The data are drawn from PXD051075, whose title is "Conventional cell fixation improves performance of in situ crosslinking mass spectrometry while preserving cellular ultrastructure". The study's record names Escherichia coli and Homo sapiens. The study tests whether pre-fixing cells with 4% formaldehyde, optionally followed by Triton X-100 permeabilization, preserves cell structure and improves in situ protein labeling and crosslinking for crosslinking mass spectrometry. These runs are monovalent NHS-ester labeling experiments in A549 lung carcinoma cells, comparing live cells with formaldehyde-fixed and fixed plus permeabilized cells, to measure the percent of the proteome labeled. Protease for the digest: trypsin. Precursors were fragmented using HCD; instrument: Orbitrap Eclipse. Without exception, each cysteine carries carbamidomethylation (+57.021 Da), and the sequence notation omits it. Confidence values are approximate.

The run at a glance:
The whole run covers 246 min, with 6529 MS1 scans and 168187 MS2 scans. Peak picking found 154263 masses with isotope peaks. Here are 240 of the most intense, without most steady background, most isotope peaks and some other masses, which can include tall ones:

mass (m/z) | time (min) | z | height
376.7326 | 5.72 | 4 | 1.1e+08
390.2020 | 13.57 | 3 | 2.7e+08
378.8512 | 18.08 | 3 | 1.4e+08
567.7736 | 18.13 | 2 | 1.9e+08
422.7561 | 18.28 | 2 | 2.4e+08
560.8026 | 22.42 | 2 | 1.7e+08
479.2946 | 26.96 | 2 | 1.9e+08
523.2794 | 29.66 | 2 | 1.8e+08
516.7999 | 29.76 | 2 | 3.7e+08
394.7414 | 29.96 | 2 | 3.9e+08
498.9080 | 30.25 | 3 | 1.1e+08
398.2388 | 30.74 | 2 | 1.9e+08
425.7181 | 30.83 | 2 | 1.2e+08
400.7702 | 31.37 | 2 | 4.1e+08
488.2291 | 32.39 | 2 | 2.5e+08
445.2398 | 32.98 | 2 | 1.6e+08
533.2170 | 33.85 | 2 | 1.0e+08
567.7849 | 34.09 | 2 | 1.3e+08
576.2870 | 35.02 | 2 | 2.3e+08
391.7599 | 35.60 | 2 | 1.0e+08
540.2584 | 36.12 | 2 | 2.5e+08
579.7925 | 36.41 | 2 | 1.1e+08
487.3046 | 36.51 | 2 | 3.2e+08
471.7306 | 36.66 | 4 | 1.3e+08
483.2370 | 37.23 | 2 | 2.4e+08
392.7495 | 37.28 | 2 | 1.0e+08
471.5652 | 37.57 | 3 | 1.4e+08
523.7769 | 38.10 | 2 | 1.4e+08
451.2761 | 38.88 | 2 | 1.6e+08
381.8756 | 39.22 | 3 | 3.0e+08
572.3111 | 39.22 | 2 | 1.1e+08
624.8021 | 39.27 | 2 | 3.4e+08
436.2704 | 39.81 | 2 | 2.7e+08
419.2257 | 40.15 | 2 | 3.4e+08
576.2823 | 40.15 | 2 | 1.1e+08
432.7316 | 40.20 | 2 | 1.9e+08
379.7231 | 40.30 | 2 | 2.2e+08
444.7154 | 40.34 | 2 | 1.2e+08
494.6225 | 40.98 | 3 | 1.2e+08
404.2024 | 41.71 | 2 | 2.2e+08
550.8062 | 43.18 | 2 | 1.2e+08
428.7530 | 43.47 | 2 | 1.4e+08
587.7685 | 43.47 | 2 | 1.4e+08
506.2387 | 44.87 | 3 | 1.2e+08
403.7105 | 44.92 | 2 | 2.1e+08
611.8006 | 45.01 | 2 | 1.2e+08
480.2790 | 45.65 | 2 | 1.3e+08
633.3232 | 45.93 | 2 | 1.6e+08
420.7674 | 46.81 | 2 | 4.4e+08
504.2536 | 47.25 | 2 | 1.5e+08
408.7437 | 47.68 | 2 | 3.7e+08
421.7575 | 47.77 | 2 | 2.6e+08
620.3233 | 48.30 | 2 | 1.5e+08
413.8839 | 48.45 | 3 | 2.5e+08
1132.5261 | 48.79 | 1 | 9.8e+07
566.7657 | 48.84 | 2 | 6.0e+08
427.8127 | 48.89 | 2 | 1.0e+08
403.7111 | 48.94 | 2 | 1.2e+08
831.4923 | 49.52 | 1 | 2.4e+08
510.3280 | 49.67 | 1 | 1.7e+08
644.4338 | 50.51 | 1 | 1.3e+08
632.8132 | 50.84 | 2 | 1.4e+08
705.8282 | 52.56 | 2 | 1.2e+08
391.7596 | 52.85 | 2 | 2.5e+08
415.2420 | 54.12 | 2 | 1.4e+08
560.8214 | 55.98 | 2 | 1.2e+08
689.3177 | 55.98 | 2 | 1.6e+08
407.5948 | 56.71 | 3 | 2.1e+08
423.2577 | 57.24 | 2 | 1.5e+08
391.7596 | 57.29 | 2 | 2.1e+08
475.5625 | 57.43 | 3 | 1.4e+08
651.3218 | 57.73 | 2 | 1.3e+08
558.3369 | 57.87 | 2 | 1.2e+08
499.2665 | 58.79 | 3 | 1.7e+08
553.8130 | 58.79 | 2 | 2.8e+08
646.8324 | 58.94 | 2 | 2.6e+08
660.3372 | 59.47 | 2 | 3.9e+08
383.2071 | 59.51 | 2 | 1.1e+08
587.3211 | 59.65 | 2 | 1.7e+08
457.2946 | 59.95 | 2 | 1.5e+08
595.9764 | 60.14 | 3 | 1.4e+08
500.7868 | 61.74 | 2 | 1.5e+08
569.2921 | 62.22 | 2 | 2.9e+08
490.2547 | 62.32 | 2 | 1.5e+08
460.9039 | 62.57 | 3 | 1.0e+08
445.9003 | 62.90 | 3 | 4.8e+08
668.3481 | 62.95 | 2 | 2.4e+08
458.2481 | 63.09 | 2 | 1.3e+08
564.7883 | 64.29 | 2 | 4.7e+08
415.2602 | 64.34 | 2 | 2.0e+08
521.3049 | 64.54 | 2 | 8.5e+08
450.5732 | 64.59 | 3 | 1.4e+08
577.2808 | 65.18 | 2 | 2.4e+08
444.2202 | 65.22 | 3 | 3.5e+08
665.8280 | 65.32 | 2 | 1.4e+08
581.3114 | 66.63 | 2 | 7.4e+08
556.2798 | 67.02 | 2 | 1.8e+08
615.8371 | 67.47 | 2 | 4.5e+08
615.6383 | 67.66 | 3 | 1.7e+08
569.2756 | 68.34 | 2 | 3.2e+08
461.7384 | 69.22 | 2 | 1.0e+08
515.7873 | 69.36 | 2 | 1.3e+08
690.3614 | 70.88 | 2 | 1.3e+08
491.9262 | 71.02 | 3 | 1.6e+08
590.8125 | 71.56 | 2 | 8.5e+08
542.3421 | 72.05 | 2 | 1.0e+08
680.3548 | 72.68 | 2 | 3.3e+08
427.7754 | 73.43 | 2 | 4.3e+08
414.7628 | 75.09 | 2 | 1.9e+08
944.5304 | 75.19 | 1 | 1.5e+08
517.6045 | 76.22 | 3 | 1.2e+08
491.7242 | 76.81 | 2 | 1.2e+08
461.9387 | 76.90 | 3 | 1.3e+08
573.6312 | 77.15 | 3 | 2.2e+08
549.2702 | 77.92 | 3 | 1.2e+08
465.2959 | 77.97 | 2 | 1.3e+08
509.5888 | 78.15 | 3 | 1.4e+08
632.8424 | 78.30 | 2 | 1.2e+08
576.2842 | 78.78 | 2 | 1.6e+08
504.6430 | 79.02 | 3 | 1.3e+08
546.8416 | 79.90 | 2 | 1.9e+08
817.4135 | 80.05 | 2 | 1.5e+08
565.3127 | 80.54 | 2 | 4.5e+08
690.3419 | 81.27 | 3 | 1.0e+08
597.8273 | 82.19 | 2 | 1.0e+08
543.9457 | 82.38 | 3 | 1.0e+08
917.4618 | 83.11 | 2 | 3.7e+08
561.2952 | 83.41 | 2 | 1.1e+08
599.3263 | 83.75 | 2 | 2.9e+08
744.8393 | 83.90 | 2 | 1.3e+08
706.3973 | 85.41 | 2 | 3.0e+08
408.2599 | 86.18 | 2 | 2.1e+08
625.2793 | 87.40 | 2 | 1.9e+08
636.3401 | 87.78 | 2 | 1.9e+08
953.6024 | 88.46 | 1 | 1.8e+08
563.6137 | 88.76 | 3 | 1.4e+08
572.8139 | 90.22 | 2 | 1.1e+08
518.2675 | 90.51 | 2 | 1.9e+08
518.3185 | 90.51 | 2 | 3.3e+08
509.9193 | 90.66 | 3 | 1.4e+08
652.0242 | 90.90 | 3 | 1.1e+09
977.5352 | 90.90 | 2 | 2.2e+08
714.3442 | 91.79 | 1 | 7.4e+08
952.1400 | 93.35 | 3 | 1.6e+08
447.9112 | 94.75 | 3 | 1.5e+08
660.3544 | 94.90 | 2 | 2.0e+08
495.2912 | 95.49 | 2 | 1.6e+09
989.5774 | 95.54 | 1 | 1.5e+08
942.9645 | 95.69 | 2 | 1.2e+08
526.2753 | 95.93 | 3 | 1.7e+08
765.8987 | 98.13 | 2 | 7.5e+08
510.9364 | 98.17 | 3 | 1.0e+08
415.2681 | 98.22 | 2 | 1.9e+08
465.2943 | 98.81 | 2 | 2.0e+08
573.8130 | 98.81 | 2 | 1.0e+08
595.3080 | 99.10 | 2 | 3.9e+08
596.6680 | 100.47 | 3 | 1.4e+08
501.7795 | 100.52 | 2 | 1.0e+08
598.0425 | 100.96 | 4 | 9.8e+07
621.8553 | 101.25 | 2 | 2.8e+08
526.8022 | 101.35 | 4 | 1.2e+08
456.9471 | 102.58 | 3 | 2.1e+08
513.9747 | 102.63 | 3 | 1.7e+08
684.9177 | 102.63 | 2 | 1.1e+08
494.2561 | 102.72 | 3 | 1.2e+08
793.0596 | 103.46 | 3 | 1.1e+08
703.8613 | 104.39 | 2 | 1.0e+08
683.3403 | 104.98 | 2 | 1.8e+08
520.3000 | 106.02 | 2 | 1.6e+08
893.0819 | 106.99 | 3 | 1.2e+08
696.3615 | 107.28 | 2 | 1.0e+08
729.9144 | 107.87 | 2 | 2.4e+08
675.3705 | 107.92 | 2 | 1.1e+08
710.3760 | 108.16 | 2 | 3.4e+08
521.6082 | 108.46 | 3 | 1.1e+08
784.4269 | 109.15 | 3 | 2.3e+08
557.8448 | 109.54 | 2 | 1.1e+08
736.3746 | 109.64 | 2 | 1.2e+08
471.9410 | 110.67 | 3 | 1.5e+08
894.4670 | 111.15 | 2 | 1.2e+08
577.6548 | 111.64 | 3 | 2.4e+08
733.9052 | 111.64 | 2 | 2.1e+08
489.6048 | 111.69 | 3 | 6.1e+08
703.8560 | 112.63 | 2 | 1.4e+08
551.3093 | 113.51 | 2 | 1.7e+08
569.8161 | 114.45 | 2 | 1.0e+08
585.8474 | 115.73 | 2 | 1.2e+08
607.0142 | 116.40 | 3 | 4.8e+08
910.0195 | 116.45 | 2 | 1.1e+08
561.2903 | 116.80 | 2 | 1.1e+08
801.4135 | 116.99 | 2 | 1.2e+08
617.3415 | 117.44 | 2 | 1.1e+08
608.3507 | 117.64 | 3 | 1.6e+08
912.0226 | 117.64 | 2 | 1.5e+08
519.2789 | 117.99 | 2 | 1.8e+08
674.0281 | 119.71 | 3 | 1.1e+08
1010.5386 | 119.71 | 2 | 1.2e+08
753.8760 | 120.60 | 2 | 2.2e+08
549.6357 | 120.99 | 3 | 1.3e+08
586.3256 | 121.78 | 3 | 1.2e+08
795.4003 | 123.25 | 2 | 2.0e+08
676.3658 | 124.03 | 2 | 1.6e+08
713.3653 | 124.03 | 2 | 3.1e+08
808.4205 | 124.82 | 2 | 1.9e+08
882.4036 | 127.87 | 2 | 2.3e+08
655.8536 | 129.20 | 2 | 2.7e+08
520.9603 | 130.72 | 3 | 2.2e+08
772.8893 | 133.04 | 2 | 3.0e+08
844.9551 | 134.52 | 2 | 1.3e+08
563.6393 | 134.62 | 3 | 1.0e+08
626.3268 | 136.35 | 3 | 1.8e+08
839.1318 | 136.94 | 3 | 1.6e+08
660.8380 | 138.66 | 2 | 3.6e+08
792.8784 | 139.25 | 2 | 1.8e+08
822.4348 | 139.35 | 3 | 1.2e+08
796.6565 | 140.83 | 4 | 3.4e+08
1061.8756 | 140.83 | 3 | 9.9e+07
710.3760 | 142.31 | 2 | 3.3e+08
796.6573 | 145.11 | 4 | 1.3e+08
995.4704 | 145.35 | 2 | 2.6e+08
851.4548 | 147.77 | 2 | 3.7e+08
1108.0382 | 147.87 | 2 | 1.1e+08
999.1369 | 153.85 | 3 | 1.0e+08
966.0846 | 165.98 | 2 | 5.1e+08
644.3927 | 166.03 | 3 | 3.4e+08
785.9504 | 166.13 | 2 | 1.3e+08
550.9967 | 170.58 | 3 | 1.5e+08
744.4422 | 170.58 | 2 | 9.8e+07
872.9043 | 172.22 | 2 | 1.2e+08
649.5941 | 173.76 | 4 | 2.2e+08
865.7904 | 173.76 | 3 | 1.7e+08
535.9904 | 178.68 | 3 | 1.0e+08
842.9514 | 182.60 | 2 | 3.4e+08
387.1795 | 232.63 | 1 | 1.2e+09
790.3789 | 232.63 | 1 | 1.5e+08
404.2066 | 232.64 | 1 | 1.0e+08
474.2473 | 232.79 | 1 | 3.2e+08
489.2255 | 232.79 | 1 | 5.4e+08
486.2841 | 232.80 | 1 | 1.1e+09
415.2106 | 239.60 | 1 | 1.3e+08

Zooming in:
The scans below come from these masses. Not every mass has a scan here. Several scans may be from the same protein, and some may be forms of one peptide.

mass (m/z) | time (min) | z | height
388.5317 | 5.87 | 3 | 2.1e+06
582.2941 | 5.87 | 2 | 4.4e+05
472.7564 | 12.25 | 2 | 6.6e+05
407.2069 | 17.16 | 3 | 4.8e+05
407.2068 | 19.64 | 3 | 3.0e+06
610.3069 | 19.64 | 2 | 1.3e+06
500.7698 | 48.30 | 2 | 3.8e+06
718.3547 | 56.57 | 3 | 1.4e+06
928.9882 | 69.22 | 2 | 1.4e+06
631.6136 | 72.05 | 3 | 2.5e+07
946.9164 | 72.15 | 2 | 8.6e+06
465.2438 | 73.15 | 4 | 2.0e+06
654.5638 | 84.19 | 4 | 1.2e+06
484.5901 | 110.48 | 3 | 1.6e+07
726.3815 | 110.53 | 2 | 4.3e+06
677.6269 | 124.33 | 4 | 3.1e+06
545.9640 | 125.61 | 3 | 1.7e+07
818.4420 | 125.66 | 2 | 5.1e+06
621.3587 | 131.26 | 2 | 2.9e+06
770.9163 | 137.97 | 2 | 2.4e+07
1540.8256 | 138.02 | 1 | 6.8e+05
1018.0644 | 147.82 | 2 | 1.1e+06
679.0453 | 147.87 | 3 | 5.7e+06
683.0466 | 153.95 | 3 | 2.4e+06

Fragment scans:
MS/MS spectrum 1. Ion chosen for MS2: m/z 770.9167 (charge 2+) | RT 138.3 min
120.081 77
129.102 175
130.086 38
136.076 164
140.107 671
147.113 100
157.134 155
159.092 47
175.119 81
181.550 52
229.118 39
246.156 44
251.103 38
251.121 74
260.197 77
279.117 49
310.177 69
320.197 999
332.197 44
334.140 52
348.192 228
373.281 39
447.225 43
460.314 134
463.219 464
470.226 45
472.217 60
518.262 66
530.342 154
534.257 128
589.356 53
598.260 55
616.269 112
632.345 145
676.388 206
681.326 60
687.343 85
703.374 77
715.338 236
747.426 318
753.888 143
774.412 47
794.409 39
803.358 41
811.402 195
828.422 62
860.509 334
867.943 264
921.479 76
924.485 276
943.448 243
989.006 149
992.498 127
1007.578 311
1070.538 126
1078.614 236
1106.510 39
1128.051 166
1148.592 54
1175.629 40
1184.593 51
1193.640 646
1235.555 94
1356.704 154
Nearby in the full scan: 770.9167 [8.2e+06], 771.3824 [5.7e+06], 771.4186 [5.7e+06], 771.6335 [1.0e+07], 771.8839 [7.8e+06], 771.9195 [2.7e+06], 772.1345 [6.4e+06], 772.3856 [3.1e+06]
Annotation:
  120.081 imm. F
  129.102 y1-H2O
  130.086 y1-NH3
  136.076 imm. Y
  147.113 y1
  157.134 a1
  260.197 y2
  320.197 a2
  332.197 int. AFL
  334.140 int. DAF
  348.192 b2
  373.281 y3
  447.225 int. DAFL
  460.314 y4
  463.219 b3
  534.257 b4
  589.356 y5
  676.388 y6
  681.326 b5
  747.426 y7
  794.409 b6
  860.509 y8
  1007.578 y9
  1078.614 y10
  1175.629 y11-H2O
  1193.640 y11
  1356.704 y12
Likeliest peptide: K(+56.03)YDAFLASESLIK
Confidence: 0.90
From: Large ribosomal subunit protein uL1 (RPL10A, P62906)

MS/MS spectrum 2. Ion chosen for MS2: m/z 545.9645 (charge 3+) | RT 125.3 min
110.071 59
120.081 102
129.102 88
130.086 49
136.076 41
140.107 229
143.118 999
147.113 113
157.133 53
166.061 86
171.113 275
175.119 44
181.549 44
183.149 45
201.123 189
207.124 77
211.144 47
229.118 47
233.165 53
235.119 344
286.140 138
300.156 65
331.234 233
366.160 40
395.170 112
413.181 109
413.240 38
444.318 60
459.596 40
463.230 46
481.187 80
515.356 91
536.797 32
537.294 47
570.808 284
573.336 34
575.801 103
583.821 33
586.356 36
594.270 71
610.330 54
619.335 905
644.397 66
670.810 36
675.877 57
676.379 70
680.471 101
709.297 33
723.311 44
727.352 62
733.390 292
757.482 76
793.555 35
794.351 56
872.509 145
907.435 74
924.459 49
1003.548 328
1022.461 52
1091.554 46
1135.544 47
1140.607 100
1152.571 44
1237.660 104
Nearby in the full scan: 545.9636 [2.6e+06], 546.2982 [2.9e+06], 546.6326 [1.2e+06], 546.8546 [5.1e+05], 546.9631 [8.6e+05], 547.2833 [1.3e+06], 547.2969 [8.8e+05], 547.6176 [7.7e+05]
Annotation:
  110.071 imm. H
  129.102 y1-H2O
  130.086 y1-NH3
  143.118 a2
  147.113 y1
  171.113 b2
  183.149 int. IP-CO
  201.123 int. DI-CO
  207.124 int. PH-CO
  211.144 int. IP
  229.118 int. DI
  235.119 int. PH
  286.140 b3
  331.234 y2
  366.160 int. PHM
  444.318 y3
  463.230 int. DIPH
  481.187 int. PHMD
  515.356 y4
  570.808 y9(2+)
  594.270 int. PHMDI
  610.330 y10-H2O(2+)
  619.335 y10(2+)
  644.397 y5
  675.877 y11(2+)
  676.379 y11(2+) isotope
  723.311 int. PHMDIE
  733.390 y12(2+)
  757.482 y6
  872.509 y7
  1003.548 y8
  1140.607 y9
  1237.660 y10
Likeliest peptide: AVDIPHMDIEALK(+56.03)K
Confidence: 0.90
From: Large ribosomal subunit protein uL1 (RPL10A, P62906)

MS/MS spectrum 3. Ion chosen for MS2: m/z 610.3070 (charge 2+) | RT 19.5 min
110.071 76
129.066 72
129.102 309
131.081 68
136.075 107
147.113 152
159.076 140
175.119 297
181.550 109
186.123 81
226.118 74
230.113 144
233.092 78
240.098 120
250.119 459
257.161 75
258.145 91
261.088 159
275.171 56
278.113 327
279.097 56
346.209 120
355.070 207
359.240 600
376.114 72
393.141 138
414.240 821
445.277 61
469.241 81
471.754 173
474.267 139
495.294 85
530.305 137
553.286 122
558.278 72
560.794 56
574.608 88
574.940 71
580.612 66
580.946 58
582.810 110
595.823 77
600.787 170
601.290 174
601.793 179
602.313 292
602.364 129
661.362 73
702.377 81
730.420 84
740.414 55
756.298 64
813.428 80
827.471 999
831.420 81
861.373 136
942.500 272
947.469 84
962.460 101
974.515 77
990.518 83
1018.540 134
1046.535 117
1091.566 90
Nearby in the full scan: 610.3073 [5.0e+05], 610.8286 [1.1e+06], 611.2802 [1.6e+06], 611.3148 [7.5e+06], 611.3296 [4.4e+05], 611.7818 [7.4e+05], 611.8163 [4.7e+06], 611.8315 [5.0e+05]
Annotation:
  136.075 imm. Y
  175.119 y1
  226.118 int. PQ
  250.119 a2
  257.161 int. QK
  261.088 b2-NH3
  278.113 b2
  279.097 int. YD
  359.240 y2
  376.114 b3-NH3
  393.141 b3
  414.240 y6(2+)
  469.241 int. DPQK
  471.754 y7(2+)
  474.267 y3
  553.286 y8(2+)
  601.793 p-NH3(2+)
  602.364 y4
  730.420 y5
  827.471 y6
  861.373 b7
  942.500 y7
Likeliest peptide: NYDPQKDK(+56.03)R
Confidence: 0.90
From: Large ribosomal subunit protein uL1 (RPL10A, P62906)

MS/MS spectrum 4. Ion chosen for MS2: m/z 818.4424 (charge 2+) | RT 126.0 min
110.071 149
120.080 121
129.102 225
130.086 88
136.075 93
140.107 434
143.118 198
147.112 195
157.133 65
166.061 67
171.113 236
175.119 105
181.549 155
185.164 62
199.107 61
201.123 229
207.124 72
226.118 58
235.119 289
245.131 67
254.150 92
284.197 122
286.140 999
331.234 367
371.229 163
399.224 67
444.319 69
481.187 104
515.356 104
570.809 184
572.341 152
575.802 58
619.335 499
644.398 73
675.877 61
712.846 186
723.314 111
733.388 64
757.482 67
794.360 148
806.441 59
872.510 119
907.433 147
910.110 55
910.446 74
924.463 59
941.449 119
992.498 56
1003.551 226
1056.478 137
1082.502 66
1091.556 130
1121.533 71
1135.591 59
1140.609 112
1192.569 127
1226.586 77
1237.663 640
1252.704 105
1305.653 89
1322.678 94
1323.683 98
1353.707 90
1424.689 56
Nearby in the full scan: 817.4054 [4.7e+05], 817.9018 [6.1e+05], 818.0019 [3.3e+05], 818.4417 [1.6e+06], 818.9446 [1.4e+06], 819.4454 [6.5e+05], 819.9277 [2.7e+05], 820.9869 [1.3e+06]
The same neutral mass as scan 2, at another charge. Shared peaks include that scan's y7, y8, y9, y9(2+), y10, y10(2+), y11(2+) and y12(2+).
Annotation:
  110.071 imm. H
  129.102 y1-H2O
  130.086 y1-NH3
  143.118 a2
  147.112 y1
  171.113 b2
  207.124 int. PH-CO
  235.119 int. PH
  286.140 b3
  331.234 y2
  371.229 a4
  399.224 b4
  444.319 y3
  481.187 int. PHMD
  515.356 y4
  570.809 y9(2+)
  619.335 y10(2+)
  644.398 y5
  675.877 y11(2+)
  723.314 int. PHMDIE
  733.388 y12(2+)
  757.482 y6
  872.510 y7
  1003.551 y8
  1121.533 b10
  1140.609 y9
  1192.569 b11
  1237.663 y10
  1305.653 b12
Likeliest peptide: AVDIPHMDIEALK(+56.03)K
Confidence: 0.90
From: Large ribosomal subunit protein uL1 (RPL10A, P62906)

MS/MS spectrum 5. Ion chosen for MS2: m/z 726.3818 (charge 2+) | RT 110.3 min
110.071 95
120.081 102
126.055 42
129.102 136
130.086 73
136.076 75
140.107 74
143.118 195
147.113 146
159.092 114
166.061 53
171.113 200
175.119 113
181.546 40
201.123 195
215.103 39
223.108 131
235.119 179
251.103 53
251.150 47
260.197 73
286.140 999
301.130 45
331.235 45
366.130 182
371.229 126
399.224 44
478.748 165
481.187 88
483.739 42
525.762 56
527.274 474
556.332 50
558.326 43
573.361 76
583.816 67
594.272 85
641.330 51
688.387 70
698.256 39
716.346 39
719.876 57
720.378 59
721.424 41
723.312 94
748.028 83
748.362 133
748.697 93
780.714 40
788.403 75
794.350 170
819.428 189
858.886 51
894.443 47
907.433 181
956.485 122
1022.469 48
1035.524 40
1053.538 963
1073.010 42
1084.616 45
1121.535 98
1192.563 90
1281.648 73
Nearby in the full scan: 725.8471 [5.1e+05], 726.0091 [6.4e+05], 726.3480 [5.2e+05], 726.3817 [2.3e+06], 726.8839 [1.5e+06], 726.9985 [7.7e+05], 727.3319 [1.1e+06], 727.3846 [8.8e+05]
Against scan 4, this peptide measures about 184.12 Da lighter. Recurring here: scan 4's b2, b3, b4, b10, b11 and y1. Moved by the same mass: that scan's y3 to 260.197 (y2 here), y4 to 331.235 (y3 here), y6 to 573.361 (y5 here), y7 to 688.387 (y6 here), y8 to 819.428 (y7 here).
Annotation:
  110.071 imm. H
  129.102 y1-H2O
  130.086 y1-NH3
  143.118 a2
  147.113 y1
  171.113 b2
  215.103 int. VD
  235.119 int. PH
  260.197 y2
  286.140 b3
  331.235 y3
  371.229 a4
  399.224 b4
  478.748 y8(2+)
  481.187 int. PHMD
  527.274 y9(2+)
  556.332 y5-NH3
  573.361 y5
  583.816 y10(2+)
  594.272 int. PHMDI
  641.330 y11(2+)
  688.387 y6
  723.312 int. PHMDIE
  819.428 y7
  956.485 y8
  1035.524 y9-H2O
  1053.538 y9
  1121.535 b10
  1192.563 b11
  1281.648 y11
Likeliest peptide: AVDIPHMDIEALK
Confidence: 0.99
From: Large ribosomal subunit protein uL1 (RPL10A, P62906)

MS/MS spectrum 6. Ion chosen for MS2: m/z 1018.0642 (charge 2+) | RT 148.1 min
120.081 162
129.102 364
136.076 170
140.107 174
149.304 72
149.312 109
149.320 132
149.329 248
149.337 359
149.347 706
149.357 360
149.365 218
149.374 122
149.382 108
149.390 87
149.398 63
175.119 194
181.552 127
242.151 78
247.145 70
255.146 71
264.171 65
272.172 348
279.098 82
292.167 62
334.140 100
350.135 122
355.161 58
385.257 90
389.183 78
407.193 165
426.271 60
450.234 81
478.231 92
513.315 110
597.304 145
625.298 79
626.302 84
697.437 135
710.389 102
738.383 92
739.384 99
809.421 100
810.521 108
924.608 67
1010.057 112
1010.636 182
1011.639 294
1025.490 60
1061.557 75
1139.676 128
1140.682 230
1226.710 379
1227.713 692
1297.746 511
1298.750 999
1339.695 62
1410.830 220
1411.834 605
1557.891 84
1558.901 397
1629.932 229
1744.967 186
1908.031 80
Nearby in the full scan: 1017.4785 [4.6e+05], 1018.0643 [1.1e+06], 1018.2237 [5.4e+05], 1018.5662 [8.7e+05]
Annotation:
  120.081 imm. F
  136.076 imm. Y
  175.119 y1
  255.146 y2-NH3
  264.171 a2
  272.172 y2
  292.167 b2
  334.140 int. DAF
  350.135 int. YDA
  385.257 y3
  389.183 b3-H2O
  407.193 b3
  426.271 int. IK(+56.03)Q
  450.234 a4
  478.231 b4
  513.315 y4
  597.304 a5
  625.298 b5
  697.437 y5
  710.389 a6
  738.383 b6
  809.421 b7
  810.521 y6
  1010.636 y8
  1025.490 b9
  1139.676 y9
  1226.710 y10
  1297.746 y11
  1410.830 y12
  1557.891 y13
Likeliest peptide: KYDAFLASESLIK(+56.03)QIPR
Confidence: 0.90
From: Large ribosomal subunit protein uL1 (RPL10A, P62906)

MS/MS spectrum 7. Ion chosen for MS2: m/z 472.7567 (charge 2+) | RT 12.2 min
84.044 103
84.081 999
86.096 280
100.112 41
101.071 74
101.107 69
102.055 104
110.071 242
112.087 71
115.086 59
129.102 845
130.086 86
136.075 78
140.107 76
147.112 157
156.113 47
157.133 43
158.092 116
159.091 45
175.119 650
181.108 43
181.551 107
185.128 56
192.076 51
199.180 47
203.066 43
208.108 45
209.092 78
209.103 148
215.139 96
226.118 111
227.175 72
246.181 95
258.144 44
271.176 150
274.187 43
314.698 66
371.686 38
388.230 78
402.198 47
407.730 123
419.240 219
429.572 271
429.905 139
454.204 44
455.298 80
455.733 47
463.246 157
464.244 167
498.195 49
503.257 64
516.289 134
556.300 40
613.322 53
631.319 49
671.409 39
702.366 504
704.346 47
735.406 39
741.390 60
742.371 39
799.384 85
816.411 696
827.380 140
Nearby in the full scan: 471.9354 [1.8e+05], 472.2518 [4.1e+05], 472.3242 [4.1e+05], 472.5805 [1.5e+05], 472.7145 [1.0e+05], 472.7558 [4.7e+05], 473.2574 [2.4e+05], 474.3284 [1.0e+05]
Annotation:
  84.044 imm. Q-NH3
  84.081 imm. K-NH3
  101.071 imm. Q
  101.107 a1
  112.087 imm. R-NH3
  158.092 y1-NH3
  159.091 imm. W
  175.119 y1
  226.118 b2-NH3
  274.187 y2
  388.230 y3
  464.244 p-NH3(2+)
  516.289 y4
  702.366 y5
  799.384 y6-NH3
  816.411 y6
Likeliest peptide: KNWQNVR
Confidence: 0.99
From: Large ribosomal subunit protein uL1 (RPL10A, P62906)

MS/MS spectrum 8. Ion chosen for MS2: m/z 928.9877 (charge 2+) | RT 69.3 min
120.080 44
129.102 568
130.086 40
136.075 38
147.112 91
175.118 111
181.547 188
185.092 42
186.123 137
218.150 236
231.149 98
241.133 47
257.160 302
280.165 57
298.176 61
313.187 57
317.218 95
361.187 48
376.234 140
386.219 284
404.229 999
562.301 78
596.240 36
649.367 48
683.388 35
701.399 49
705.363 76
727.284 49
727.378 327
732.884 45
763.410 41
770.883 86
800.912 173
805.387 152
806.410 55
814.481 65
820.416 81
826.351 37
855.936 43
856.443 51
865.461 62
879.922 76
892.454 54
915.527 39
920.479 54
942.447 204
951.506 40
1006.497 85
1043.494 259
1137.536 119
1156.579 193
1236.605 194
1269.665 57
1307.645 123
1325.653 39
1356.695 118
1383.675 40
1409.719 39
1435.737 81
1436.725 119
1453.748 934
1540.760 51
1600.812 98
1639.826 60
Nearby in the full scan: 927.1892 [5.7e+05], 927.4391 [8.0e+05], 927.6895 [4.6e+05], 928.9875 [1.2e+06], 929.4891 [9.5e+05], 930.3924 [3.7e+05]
Annotation:
  120.080 imm. F
  129.102 y1-H2O
  130.086 y1-NH3
  147.112 y1
  185.092 int. PS
  186.123 int. GK
  218.150 y2
  257.160 b3
  280.165 int. PSL-H2O
  298.176 int. PSL
  317.218 y3
  376.234 a4
  386.219 b4-H2O
  404.229 b4
  562.301 y5
  649.367 int. PSLLTH
  683.388 b7-H2O
  701.399 b7
  705.363 b13(2+)
  727.378 y13(2+)
  770.883 b14(2+)
  800.912 y14(2+)
  805.387 y7
  814.481 b8
  820.416 b15(2+)
  855.936 b16(2+)
  856.443 y15-NH3(2+)
  915.527 b9
  920.479 p-NH3(2+)
  942.447 y8
  1043.494 y9
  1156.579 y10
  1269.665 y11
  1356.695 y12
  1409.719 b13
  1435.737 y13-H2O
  1436.725 y13-NH3
  1453.748 y13
  1540.760 b14
  1600.812 y14
  1639.826 b15
Likeliest peptide: AGKFPSLLTHNENMVAK
Confidence: 0.99
From: Large ribosomal subunit protein uL1 (RPL10A, P62906)

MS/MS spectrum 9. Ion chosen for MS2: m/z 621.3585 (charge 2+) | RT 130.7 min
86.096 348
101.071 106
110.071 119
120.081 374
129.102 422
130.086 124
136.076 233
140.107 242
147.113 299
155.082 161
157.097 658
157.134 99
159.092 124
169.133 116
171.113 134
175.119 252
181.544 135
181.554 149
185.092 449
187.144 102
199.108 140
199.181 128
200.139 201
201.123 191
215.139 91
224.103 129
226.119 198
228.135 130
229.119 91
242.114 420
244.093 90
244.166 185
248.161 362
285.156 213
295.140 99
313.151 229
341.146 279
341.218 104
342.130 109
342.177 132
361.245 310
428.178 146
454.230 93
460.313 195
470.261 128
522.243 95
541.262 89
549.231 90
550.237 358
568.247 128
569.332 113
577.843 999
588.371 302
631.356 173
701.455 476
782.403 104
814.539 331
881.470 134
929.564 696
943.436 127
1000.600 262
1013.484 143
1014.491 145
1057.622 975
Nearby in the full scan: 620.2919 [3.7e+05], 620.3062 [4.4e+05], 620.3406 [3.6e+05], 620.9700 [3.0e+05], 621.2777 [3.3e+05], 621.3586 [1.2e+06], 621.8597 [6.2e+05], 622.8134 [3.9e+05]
Annotation:
  86.096 imm. L/I
  101.071 imm. Q
  129.102 y1-H2O
  130.086 y1-NH3
  147.113 y1
  155.082 int. PG
  157.097 a2
  185.092 b2
  187.144 int. LT-CO
  200.139 int. QV-CO
  201.123 int. DL-CO
  215.139 int. LT
  224.103 b3-H2O
  226.119 int. PGA
  228.135 int. QV
  229.119 int. DL
  242.114 b3
  244.093 int. GAD
  248.161 y2
  285.156 a4
  295.140 b4-H2O
  313.151 b4
  341.146 int. PGAD
  341.218 int. LQV
  361.245 y3
  428.178 b5
  454.230 int. PGADL
  460.313 y4
  470.261 int. DLLQ
  541.262 b6
  569.332 y11-NH3(2+)
  577.843 y11(2+)
  588.371 y5
  701.455 y6
  782.403 b8
  814.539 y7
  881.470 b9
  929.564 y8
  1000.600 y9
  1057.622 y10
Likeliest peptide: SPGADLLQVLTK
Confidence: 0.99
From: Triokinase/FMN cyclase (TKFC, Q3LXA3)

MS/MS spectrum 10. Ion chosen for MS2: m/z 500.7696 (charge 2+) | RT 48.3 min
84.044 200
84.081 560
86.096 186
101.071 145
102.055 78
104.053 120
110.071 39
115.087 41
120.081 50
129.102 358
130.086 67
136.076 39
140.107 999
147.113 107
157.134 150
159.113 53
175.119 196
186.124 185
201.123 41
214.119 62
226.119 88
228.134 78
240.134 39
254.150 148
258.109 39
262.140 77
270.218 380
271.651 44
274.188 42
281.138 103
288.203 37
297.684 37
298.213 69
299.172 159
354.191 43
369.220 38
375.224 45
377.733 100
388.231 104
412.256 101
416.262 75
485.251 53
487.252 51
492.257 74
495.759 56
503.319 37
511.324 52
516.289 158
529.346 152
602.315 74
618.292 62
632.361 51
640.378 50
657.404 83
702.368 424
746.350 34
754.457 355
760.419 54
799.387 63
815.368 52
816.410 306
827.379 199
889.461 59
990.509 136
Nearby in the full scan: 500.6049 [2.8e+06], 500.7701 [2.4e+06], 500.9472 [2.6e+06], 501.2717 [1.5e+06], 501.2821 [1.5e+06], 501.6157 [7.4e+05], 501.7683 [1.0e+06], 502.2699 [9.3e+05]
Relative to scan 7, the neutral mass is about 56.03 Da heavier. Shared peaks include scan 7's y1, y2, y3, y4, y5 and y6.
Annotation:
  84.044 imm. Q-NH3
  101.071 imm. Q
  157.134 a1
  175.119 y1
  274.188 y2
  299.172 b2
  388.231 y3
  485.251 b3
  492.257 p-NH3(2+)
  516.289 y4
  702.368 y5
  799.387 y6-NH3
  816.410 y6
Likeliest peptide: K(+56.03)NWQNVR
Confidence: 0.90
From: Large ribosomal subunit protein uL1 (RPL10A, P62906)

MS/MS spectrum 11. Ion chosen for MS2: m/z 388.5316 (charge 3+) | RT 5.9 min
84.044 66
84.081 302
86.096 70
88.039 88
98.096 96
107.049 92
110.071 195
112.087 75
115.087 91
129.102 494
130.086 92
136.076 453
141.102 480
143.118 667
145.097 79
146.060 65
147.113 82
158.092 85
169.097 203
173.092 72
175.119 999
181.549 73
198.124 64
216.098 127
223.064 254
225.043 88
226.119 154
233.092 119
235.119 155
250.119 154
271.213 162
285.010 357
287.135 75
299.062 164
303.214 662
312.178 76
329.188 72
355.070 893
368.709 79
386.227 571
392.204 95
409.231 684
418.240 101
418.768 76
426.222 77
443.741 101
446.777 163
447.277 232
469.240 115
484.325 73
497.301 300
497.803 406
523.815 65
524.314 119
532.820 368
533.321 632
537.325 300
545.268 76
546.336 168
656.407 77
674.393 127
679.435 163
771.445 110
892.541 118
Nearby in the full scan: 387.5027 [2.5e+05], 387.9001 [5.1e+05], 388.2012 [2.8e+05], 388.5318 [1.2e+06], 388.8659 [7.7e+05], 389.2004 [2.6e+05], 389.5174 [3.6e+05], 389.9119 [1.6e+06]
Compared with scan 3, this peptide measures about 56.03 Da lighter. Recurring here: that scan's y1. Shifted by that mass: that scan's y2 to 303.214, y3 to 418.240, y4 to 546.336, y5 to 674.393, y6 to 771.445.
Annotation:
  84.044 imm. Q-NH3
  84.081 imm. K-NH3
  88.039 imm. D
  112.087 imm. R-NH3
  136.076 imm. Y
  158.092 y1-NH3
  175.119 y1
  250.119 a2
  303.214 y2
  329.188 y5-NH3(2+)
  386.227 y6(2+)
  418.240 y3
  443.741 y7(2+)
  469.240 int. DPQK
  546.336 y4
  674.393 y5
  771.445 y6
Likeliest peptide: NYDPQKDKR
Confidence: 0.99
From: Large ribosomal subunit protein uL1 (RPL10A, P62906)

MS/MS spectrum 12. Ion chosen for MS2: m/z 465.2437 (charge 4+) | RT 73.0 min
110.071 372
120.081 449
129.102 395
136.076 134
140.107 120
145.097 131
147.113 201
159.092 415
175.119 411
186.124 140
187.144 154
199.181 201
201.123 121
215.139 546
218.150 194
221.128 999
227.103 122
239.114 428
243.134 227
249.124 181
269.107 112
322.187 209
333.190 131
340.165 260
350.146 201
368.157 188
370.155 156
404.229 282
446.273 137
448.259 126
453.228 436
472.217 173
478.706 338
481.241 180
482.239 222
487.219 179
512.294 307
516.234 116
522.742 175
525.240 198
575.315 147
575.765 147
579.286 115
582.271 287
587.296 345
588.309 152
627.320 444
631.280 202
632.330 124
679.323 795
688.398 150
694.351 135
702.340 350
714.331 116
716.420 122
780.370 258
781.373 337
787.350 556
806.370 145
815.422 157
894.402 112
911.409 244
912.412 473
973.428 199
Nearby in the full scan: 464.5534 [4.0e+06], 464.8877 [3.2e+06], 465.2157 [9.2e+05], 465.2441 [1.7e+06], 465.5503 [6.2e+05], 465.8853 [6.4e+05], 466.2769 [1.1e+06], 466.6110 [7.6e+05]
Compared with scan 8, this peptide measures about 0.98 Da heavier. The peaks in common include that scan's b4, y1 and y2. Shifted by that mass: that scan's y7 to 806.370.
Annotation:
  110.071 imm. H
  120.081 b3-H2O(2+)
  129.102 y1-H2O
  147.113 y1
  201.123 y2-NH3
  218.150 y2
  333.190 int. GKF
  404.229 b4
  448.259 y4
  453.228 y12(3+)
  472.217 y8(2+)
  522.742 y9(2+)
  579.286 y10(2+)
  588.309 b6
  806.370 y7
Likeliest peptide: AGKFPSLLTHNEN(+0.98)MVAK
Confidence: 0.55
Runners-up: AGKFPSLLTHN(+0.98)ENMVAK, 0.45
From: Large ribosomal subunit protein uL1 (RPL10A, P62906)

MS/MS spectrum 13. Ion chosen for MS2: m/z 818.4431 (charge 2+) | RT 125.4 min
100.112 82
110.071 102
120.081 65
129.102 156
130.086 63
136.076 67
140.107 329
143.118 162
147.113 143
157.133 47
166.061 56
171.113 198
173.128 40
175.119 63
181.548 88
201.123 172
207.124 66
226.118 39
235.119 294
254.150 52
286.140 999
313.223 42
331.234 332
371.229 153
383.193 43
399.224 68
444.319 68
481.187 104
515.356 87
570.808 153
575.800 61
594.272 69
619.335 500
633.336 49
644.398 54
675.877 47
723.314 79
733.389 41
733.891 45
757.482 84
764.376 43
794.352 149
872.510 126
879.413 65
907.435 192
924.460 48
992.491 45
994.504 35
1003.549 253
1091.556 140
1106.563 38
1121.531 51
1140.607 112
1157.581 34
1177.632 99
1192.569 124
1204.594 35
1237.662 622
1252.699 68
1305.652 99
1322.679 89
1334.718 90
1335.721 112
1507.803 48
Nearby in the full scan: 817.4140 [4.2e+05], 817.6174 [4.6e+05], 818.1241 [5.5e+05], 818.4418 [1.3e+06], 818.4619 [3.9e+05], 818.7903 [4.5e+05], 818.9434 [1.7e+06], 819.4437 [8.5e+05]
The same neutral mass as scan 2, in a different charge state and at about the same time. Recurring here: that scan's y7, y8, y9, y9(2+), y10, y10(2+), y11(2+) and y12(2+).
Annotation:
  110.071 imm. H
  129.102 y1-H2O
  130.086 y1-NH3
  143.118 a2
  147.113 y1
  171.113 b2
  207.124 int. PH-CO
  235.119 int. PH
  286.140 b3
  313.223 y2-H2O
  331.234 y2
  371.229 a4
  399.224 b4
  444.319 y3
  481.187 int. PHMD
  515.356 y4
  570.808 y9(2+)
  594.272 int. PHMDI
  619.335 y10(2+)
  633.336 b6
  644.398 y5
  675.877 y11(2+)
  723.314 int. PHMDIE
  733.389 y12(2+)
  733.891 y12(2+) isotope
  757.482 y6
  764.376 b7
  872.510 y7
  992.491 b9
  1003.549 y8
  1121.531 b10
  1140.607 y9
  1192.569 b11
  1237.662 y10
  1305.652 b12
Likeliest peptide: AVDIPHMDIEALK(+56.03)K
Confidence: 0.90
From: Large ribosomal subunit protein uL1 (RPL10A, P62906)

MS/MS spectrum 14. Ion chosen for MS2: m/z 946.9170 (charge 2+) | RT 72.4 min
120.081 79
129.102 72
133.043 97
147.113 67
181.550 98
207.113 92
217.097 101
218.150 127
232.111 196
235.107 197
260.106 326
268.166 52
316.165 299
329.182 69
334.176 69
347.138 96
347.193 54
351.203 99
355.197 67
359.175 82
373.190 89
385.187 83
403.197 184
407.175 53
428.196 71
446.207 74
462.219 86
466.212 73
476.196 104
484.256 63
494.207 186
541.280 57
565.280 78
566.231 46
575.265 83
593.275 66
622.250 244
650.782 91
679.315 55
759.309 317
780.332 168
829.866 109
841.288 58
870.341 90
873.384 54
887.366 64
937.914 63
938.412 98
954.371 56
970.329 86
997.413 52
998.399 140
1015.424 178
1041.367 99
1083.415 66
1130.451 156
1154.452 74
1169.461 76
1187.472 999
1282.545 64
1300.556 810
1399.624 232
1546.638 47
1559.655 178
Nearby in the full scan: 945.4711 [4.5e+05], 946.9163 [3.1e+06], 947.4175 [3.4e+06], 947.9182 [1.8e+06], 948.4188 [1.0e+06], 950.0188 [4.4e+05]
Annotation:
  120.081 imm. F
  129.102 y1-H2O
  133.043 imm. C(cam)
  147.113 y1
  207.113 a2
  217.097 b2-H2O
  218.150 y2
  232.111 int. VC-CO
  235.107 b2
  260.106 int. VC
  316.165 b3-H2O
  329.182 y3-H2O
  334.176 b3
  347.138 int. SVC
  347.193 y3
  359.175 int. VCV
  373.190 int. CVL
  446.207 int. SVCV
  462.219 y4
  466.212 a4
  476.196 b4-H2O
  494.207 b4
  565.280 a5
  575.265 b5-H2O
  593.275 b5
  622.250 y5
  650.782 y11(2+)
  759.309 y6
  780.332 y13(2+)
  829.866 y14(2+)
  870.341 y7-NH3
  873.384 y15(2+)
  887.366 y7
  937.914 p-H2O(2+)
  938.412 p-H2O(2+) isotope
  997.413 y8-H2O
  998.399 y8-NH3
  1015.424 y8
  1130.451 y9
  1169.461 y10-H2O
  1187.472 y10
  1282.545 y11-H2O
  1300.556 y11
  1399.624 y12
  1546.638 b13
  1559.655 y13
Likeliest peptide: FSVCVLGDQQHCDEAK
Confidence: 0.99
From: Large ribosomal subunit protein uL1 (RPL10A, P62906)

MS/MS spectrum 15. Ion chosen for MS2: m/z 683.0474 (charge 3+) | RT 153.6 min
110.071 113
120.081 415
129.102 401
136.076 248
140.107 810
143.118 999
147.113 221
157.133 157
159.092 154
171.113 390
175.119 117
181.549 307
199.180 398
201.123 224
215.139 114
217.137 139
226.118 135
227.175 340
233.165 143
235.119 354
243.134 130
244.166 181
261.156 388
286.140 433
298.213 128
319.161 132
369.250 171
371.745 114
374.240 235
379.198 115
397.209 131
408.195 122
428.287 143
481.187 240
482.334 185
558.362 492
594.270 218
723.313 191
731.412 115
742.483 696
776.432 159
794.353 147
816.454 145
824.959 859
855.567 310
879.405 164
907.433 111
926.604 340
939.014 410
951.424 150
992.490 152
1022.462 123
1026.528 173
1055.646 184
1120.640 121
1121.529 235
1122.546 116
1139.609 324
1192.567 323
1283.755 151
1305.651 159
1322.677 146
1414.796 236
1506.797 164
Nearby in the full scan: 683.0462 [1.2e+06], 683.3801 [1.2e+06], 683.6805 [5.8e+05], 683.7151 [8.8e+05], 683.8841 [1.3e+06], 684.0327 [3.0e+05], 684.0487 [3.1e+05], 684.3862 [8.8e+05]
Relative to scan 2, this peptide measures about 411.25 Da heavier. Shared peaks include scan 2's b2, b3 and y1. Moved by the same mass: that scan's y2 to 742.483 (y5 here), y3 to 855.567 (y6 here), y4 to 926.604 (y7 here), y5 to 1055.646 (y8 here), y7 to 1283.755 (y10 here).
Annotation:
  110.071 imm. H
  129.102 y1-H2O
  143.118 a2
  147.113 y1
  171.113 b2
  215.139 int. IE-CO
  235.119 int. PH
  243.134 int. IE
  261.156 y2
  286.140 b3
  298.213 int. LK(+56.03)
  369.250 int. K(+56.03)K(+56.03)
  371.745 y5(2+)
  374.240 y3
  428.287 y6(2+)
  481.187 int. PHMD
  482.334 int. LK(+56.03)K(+56.03)
  558.362 y4
  594.270 int. PHMDI
  723.313 int. PHMDIE
  742.483 y5
  776.432 y12(2+)
  824.959 y13(2+)
  855.567 y6
  879.405 b8
  926.604 y7
  939.014 y15(2+)
  992.490 b9
  1055.646 y8
  1121.529 b10
  1192.567 b11
  1283.755 y10
  1305.651 b12
  1414.796 y11
Likeliest peptide: AVDIPHMDIEALK(+56.03)K(+56.03)LNK
Confidence: 0.90
From: Large ribosomal subunit protein uL1 (RPL10A, P62906)

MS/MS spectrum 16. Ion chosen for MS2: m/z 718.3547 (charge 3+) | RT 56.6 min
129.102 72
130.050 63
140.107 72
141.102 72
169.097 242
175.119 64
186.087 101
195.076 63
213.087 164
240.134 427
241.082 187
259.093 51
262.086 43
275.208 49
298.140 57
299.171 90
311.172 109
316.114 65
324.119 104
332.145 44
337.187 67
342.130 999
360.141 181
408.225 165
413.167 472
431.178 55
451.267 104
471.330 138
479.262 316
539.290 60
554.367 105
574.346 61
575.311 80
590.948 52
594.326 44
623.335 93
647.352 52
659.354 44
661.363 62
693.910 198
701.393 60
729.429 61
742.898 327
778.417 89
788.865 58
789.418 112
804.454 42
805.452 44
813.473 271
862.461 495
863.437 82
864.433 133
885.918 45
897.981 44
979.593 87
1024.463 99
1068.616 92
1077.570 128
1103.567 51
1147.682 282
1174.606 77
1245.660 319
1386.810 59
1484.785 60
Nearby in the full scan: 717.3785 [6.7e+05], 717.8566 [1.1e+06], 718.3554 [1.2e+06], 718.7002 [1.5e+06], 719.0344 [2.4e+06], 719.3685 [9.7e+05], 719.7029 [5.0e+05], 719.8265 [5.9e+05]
Annotation:
  175.119 y1
  661.363 y6
  789.418 y8
Likeliest peptide: VAPAEPQEAPDSTAAGGSASK(+56.03)R
Confidence: 0.35
Runners-up: another sequence or form, 0.65
From: Triokinase/FMN cyclase (TKFC, Q3LXA3), if the peptide is right

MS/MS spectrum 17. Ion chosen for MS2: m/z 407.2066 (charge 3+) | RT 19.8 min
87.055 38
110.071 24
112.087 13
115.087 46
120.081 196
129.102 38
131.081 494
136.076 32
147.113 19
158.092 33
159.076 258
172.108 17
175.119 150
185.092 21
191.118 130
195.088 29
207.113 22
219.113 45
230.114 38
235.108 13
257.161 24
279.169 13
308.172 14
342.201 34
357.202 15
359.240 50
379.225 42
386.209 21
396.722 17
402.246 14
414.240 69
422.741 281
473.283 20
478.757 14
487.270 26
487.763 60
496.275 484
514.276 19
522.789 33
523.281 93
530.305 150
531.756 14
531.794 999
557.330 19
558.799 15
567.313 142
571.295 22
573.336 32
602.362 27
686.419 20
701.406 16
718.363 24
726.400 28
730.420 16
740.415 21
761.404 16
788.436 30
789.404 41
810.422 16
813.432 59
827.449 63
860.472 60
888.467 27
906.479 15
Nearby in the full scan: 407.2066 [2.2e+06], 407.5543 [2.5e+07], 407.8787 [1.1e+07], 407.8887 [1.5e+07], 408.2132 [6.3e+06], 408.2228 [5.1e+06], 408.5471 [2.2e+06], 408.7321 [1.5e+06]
Annotation:
  87.055 a1
  112.087 imm. R-NH3
  136.076 imm. Y
  158.092 y1-NH3
  175.119 y1
  357.202 y5-NH3(2+)
  359.240 y2
  414.240 y6(2+)
  602.362 y4
  730.420 y5
Likeliest peptide: NYDPQKDK(+56.03)R
Confidence: 0.40
Runners-up: another sequence or form, 0.60
From: Large ribosomal subunit protein uL1 (RPL10A, P62906), if the peptide is right

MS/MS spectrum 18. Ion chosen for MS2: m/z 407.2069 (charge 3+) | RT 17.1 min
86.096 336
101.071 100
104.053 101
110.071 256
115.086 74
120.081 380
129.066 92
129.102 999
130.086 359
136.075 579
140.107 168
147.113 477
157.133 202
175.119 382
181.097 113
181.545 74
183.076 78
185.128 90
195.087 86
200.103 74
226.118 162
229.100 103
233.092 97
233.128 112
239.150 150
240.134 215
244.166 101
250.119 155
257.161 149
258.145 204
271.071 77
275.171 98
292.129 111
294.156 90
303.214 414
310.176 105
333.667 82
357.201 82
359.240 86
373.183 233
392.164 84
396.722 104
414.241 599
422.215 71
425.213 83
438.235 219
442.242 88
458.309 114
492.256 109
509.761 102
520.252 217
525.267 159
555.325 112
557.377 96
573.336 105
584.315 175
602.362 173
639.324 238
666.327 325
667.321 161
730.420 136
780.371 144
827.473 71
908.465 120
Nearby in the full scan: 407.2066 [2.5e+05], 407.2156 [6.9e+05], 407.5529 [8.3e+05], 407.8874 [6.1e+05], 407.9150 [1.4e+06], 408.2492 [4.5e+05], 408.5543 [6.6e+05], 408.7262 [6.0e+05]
The same neutral mass as scan 3, at another charge, but 2 min earlier. A modification may sit on another residue here, which would move the fragments between the two sites. Shared peaks include that scan's y1, y4, y5, y6 and y6(2+).
Annotation:
  101.071 imm. Q
  136.075 imm. Y
  175.119 y1
  250.119 a2
  303.214 y2
  357.201 y5-NH3(2+)
  414.241 y6(2+)
  525.267 int. DPQK(+56.03)
  602.362 y4
  730.420 y5
  827.473 y6
Likeliest peptide: NYDPQK(+56.03)DKR
Confidence: 0.75
Runners-up: NYDPQKDK(+56.03)R, 0.15
From: Large ribosomal subunit protein uL1 (RPL10A, P62906)

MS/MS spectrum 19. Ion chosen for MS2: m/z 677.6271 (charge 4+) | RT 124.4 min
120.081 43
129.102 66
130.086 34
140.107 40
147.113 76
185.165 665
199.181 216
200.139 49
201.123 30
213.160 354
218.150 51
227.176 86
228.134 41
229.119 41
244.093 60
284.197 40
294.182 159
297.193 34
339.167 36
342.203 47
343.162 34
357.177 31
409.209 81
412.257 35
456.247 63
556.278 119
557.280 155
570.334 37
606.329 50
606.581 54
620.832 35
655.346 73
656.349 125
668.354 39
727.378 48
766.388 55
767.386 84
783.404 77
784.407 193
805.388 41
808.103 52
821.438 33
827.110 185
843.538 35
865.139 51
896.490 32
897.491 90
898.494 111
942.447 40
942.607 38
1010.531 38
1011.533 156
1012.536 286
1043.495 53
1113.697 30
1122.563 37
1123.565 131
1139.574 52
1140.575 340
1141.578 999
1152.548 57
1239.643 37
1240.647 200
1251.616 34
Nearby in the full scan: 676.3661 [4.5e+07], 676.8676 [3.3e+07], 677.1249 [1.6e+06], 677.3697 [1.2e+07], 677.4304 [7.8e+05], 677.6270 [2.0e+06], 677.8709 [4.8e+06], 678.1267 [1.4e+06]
Annotation:
  120.081 imm. F
  129.102 y1-H2O
  130.086 y1-NH3
  147.113 y1
  199.181 a2
  200.139 y2-H2O
  201.123 y2-NH3
  218.150 y2
  227.176 b2
  284.197 b3
  606.329 y22(4+)
  606.581 y22(4+) isotope
  727.378 y13(2+)
  805.388 y7
  808.103 y22(3+)
  827.110 y23(3+)
  942.447 y8
  1012.536 y18-NH3(2+)
  1043.495 y9
Likeliest peptide: ILGPGLNK(+56.03)AGKFPSLLTHNENMVAK via the M+2 peak
Confidence: 0.25
Runners-up: ILGPGLNKAGK(+56.03)FPSLLTHNENMVAK via the M+2 peak, 0.15; another sequence or form, 0.60
From: Large ribosomal subunit protein uL1 (RPL10A, P62906), if the peptide is right

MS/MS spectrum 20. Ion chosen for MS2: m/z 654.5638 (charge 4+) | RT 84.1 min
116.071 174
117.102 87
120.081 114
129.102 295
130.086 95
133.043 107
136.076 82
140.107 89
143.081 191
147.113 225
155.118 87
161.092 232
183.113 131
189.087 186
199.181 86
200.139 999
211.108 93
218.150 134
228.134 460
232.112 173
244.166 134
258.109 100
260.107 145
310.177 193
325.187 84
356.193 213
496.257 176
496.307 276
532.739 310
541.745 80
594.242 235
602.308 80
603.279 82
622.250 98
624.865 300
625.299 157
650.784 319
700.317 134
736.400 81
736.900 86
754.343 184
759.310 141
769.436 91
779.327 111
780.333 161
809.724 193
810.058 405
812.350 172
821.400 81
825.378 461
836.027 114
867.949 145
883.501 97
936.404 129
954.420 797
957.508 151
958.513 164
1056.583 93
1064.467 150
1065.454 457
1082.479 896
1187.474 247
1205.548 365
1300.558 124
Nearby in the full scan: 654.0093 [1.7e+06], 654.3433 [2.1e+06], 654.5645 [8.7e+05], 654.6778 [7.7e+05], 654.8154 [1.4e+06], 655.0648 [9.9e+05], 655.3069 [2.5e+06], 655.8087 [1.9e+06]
Annotation:
  120.081 imm. F
  129.102 y1-H2O
  130.086 y1-NH3
  133.043 imm. C(cam)
  147.113 y1
  161.092 a2
  189.087 b2
  200.139 y2-H2O
  218.150 y2
  594.242 y10(2+)
  622.250 y5
  650.784 y11(2+)
  700.317 y12(2+)
  759.310 y6
  769.436 int. PRPK(+56.03)FS
  780.333 y13(2+)
  809.724 y20(3+)
  810.058 y20(3+) isotope
  957.508 b8
  958.513 b8 isotope
  1056.583 b9
  1187.474 y10
  1300.558 y11
Likeliest peptide: STPRPK(+56.03)FSVCVLGDQQHCDEAK
Confidence: 0.40
Runners-up: another sequence or form, 0.60
From: Large ribosomal subunit protein uL1 (RPL10A, P62906), if the peptide is right

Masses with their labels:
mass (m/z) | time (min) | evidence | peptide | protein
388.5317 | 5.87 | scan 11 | NYDPQKDKR | RPL10A
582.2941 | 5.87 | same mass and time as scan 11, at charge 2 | NYDPQKDKR | RPL10A
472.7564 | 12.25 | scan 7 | KNWQNVR | RPL10A
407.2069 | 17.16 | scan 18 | NYDPQK(+56.03)DKR (site uncertain) | RPL10A
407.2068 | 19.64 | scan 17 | NYDPQKDK(+56.03)R (only a guess) | RPL10A, if the peptide is right
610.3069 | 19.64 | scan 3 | NYDPQKDK(+56.03)R | RPL10A
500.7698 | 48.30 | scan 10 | K(+56.03)NWQNVR | RPL10A
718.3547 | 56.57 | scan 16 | VAPAEPQEAPDSTAAGGSASK(+56.03)R (only a guess) | TKFC, if the peptide is right
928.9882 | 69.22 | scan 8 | AGKFPSLLTHNENMVAK | RPL10A
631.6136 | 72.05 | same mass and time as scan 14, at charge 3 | FSVCVLGDQQHCDEAK | RPL10A
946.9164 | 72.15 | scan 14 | FSVCVLGDQQHCDEAK | RPL10A
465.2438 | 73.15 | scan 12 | AGKFPSLLTHNEN(+0.98)MVAK (site uncertain) | RPL10A
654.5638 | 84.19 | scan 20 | STPRPK(+56.03)FSVCVLGDQQHCDEAK (only a guess) | RPL10A, if the peptide is right
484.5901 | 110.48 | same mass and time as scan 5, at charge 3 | AVDIPHMDIEALK | RPL10A
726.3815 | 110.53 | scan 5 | AVDIPHMDIEALK | RPL10A
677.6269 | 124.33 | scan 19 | ILGPGLNK(+56.03)AGKFPSLLTHNENMVAK via the M+2 peak (only a guess) | RPL10A, if the peptide is right
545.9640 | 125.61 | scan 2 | AVDIPHMDIEALK(+56.03)K | RPL10A
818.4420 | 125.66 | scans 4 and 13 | AVDIPHMDIEALK(+56.03)K | RPL10A
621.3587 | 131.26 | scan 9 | SPGADLLQVLTK | TKFC
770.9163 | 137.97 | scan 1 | K(+56.03)YDAFLASESLIK | RPL10A
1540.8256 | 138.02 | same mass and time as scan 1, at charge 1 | K(+56.03)YDAFLASESLIK | RPL10A
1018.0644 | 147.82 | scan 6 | KYDAFLASESLIK(+56.03)QIPR | RPL10A
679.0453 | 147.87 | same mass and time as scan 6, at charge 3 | KYDAFLASESLIK(+56.03)QIPR | RPL10A
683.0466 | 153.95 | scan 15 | AVDIPHMDIEALK(+56.03)K(+56.03)LNK | RPL10A

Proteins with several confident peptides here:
- Scans 1, 2, 3, 4, 5, 6, 7, 8, 10, 11, 12, 13, 14, 15 and 18: 9 peptides of Large ribosomal subunit protein uL1 (RPL10A, P62906). These scans cover residues 40-48, 63-95, 106-122, 131-147 and 196-202 of its 217 residues. Scans 17, 19 and 20 may belong here too.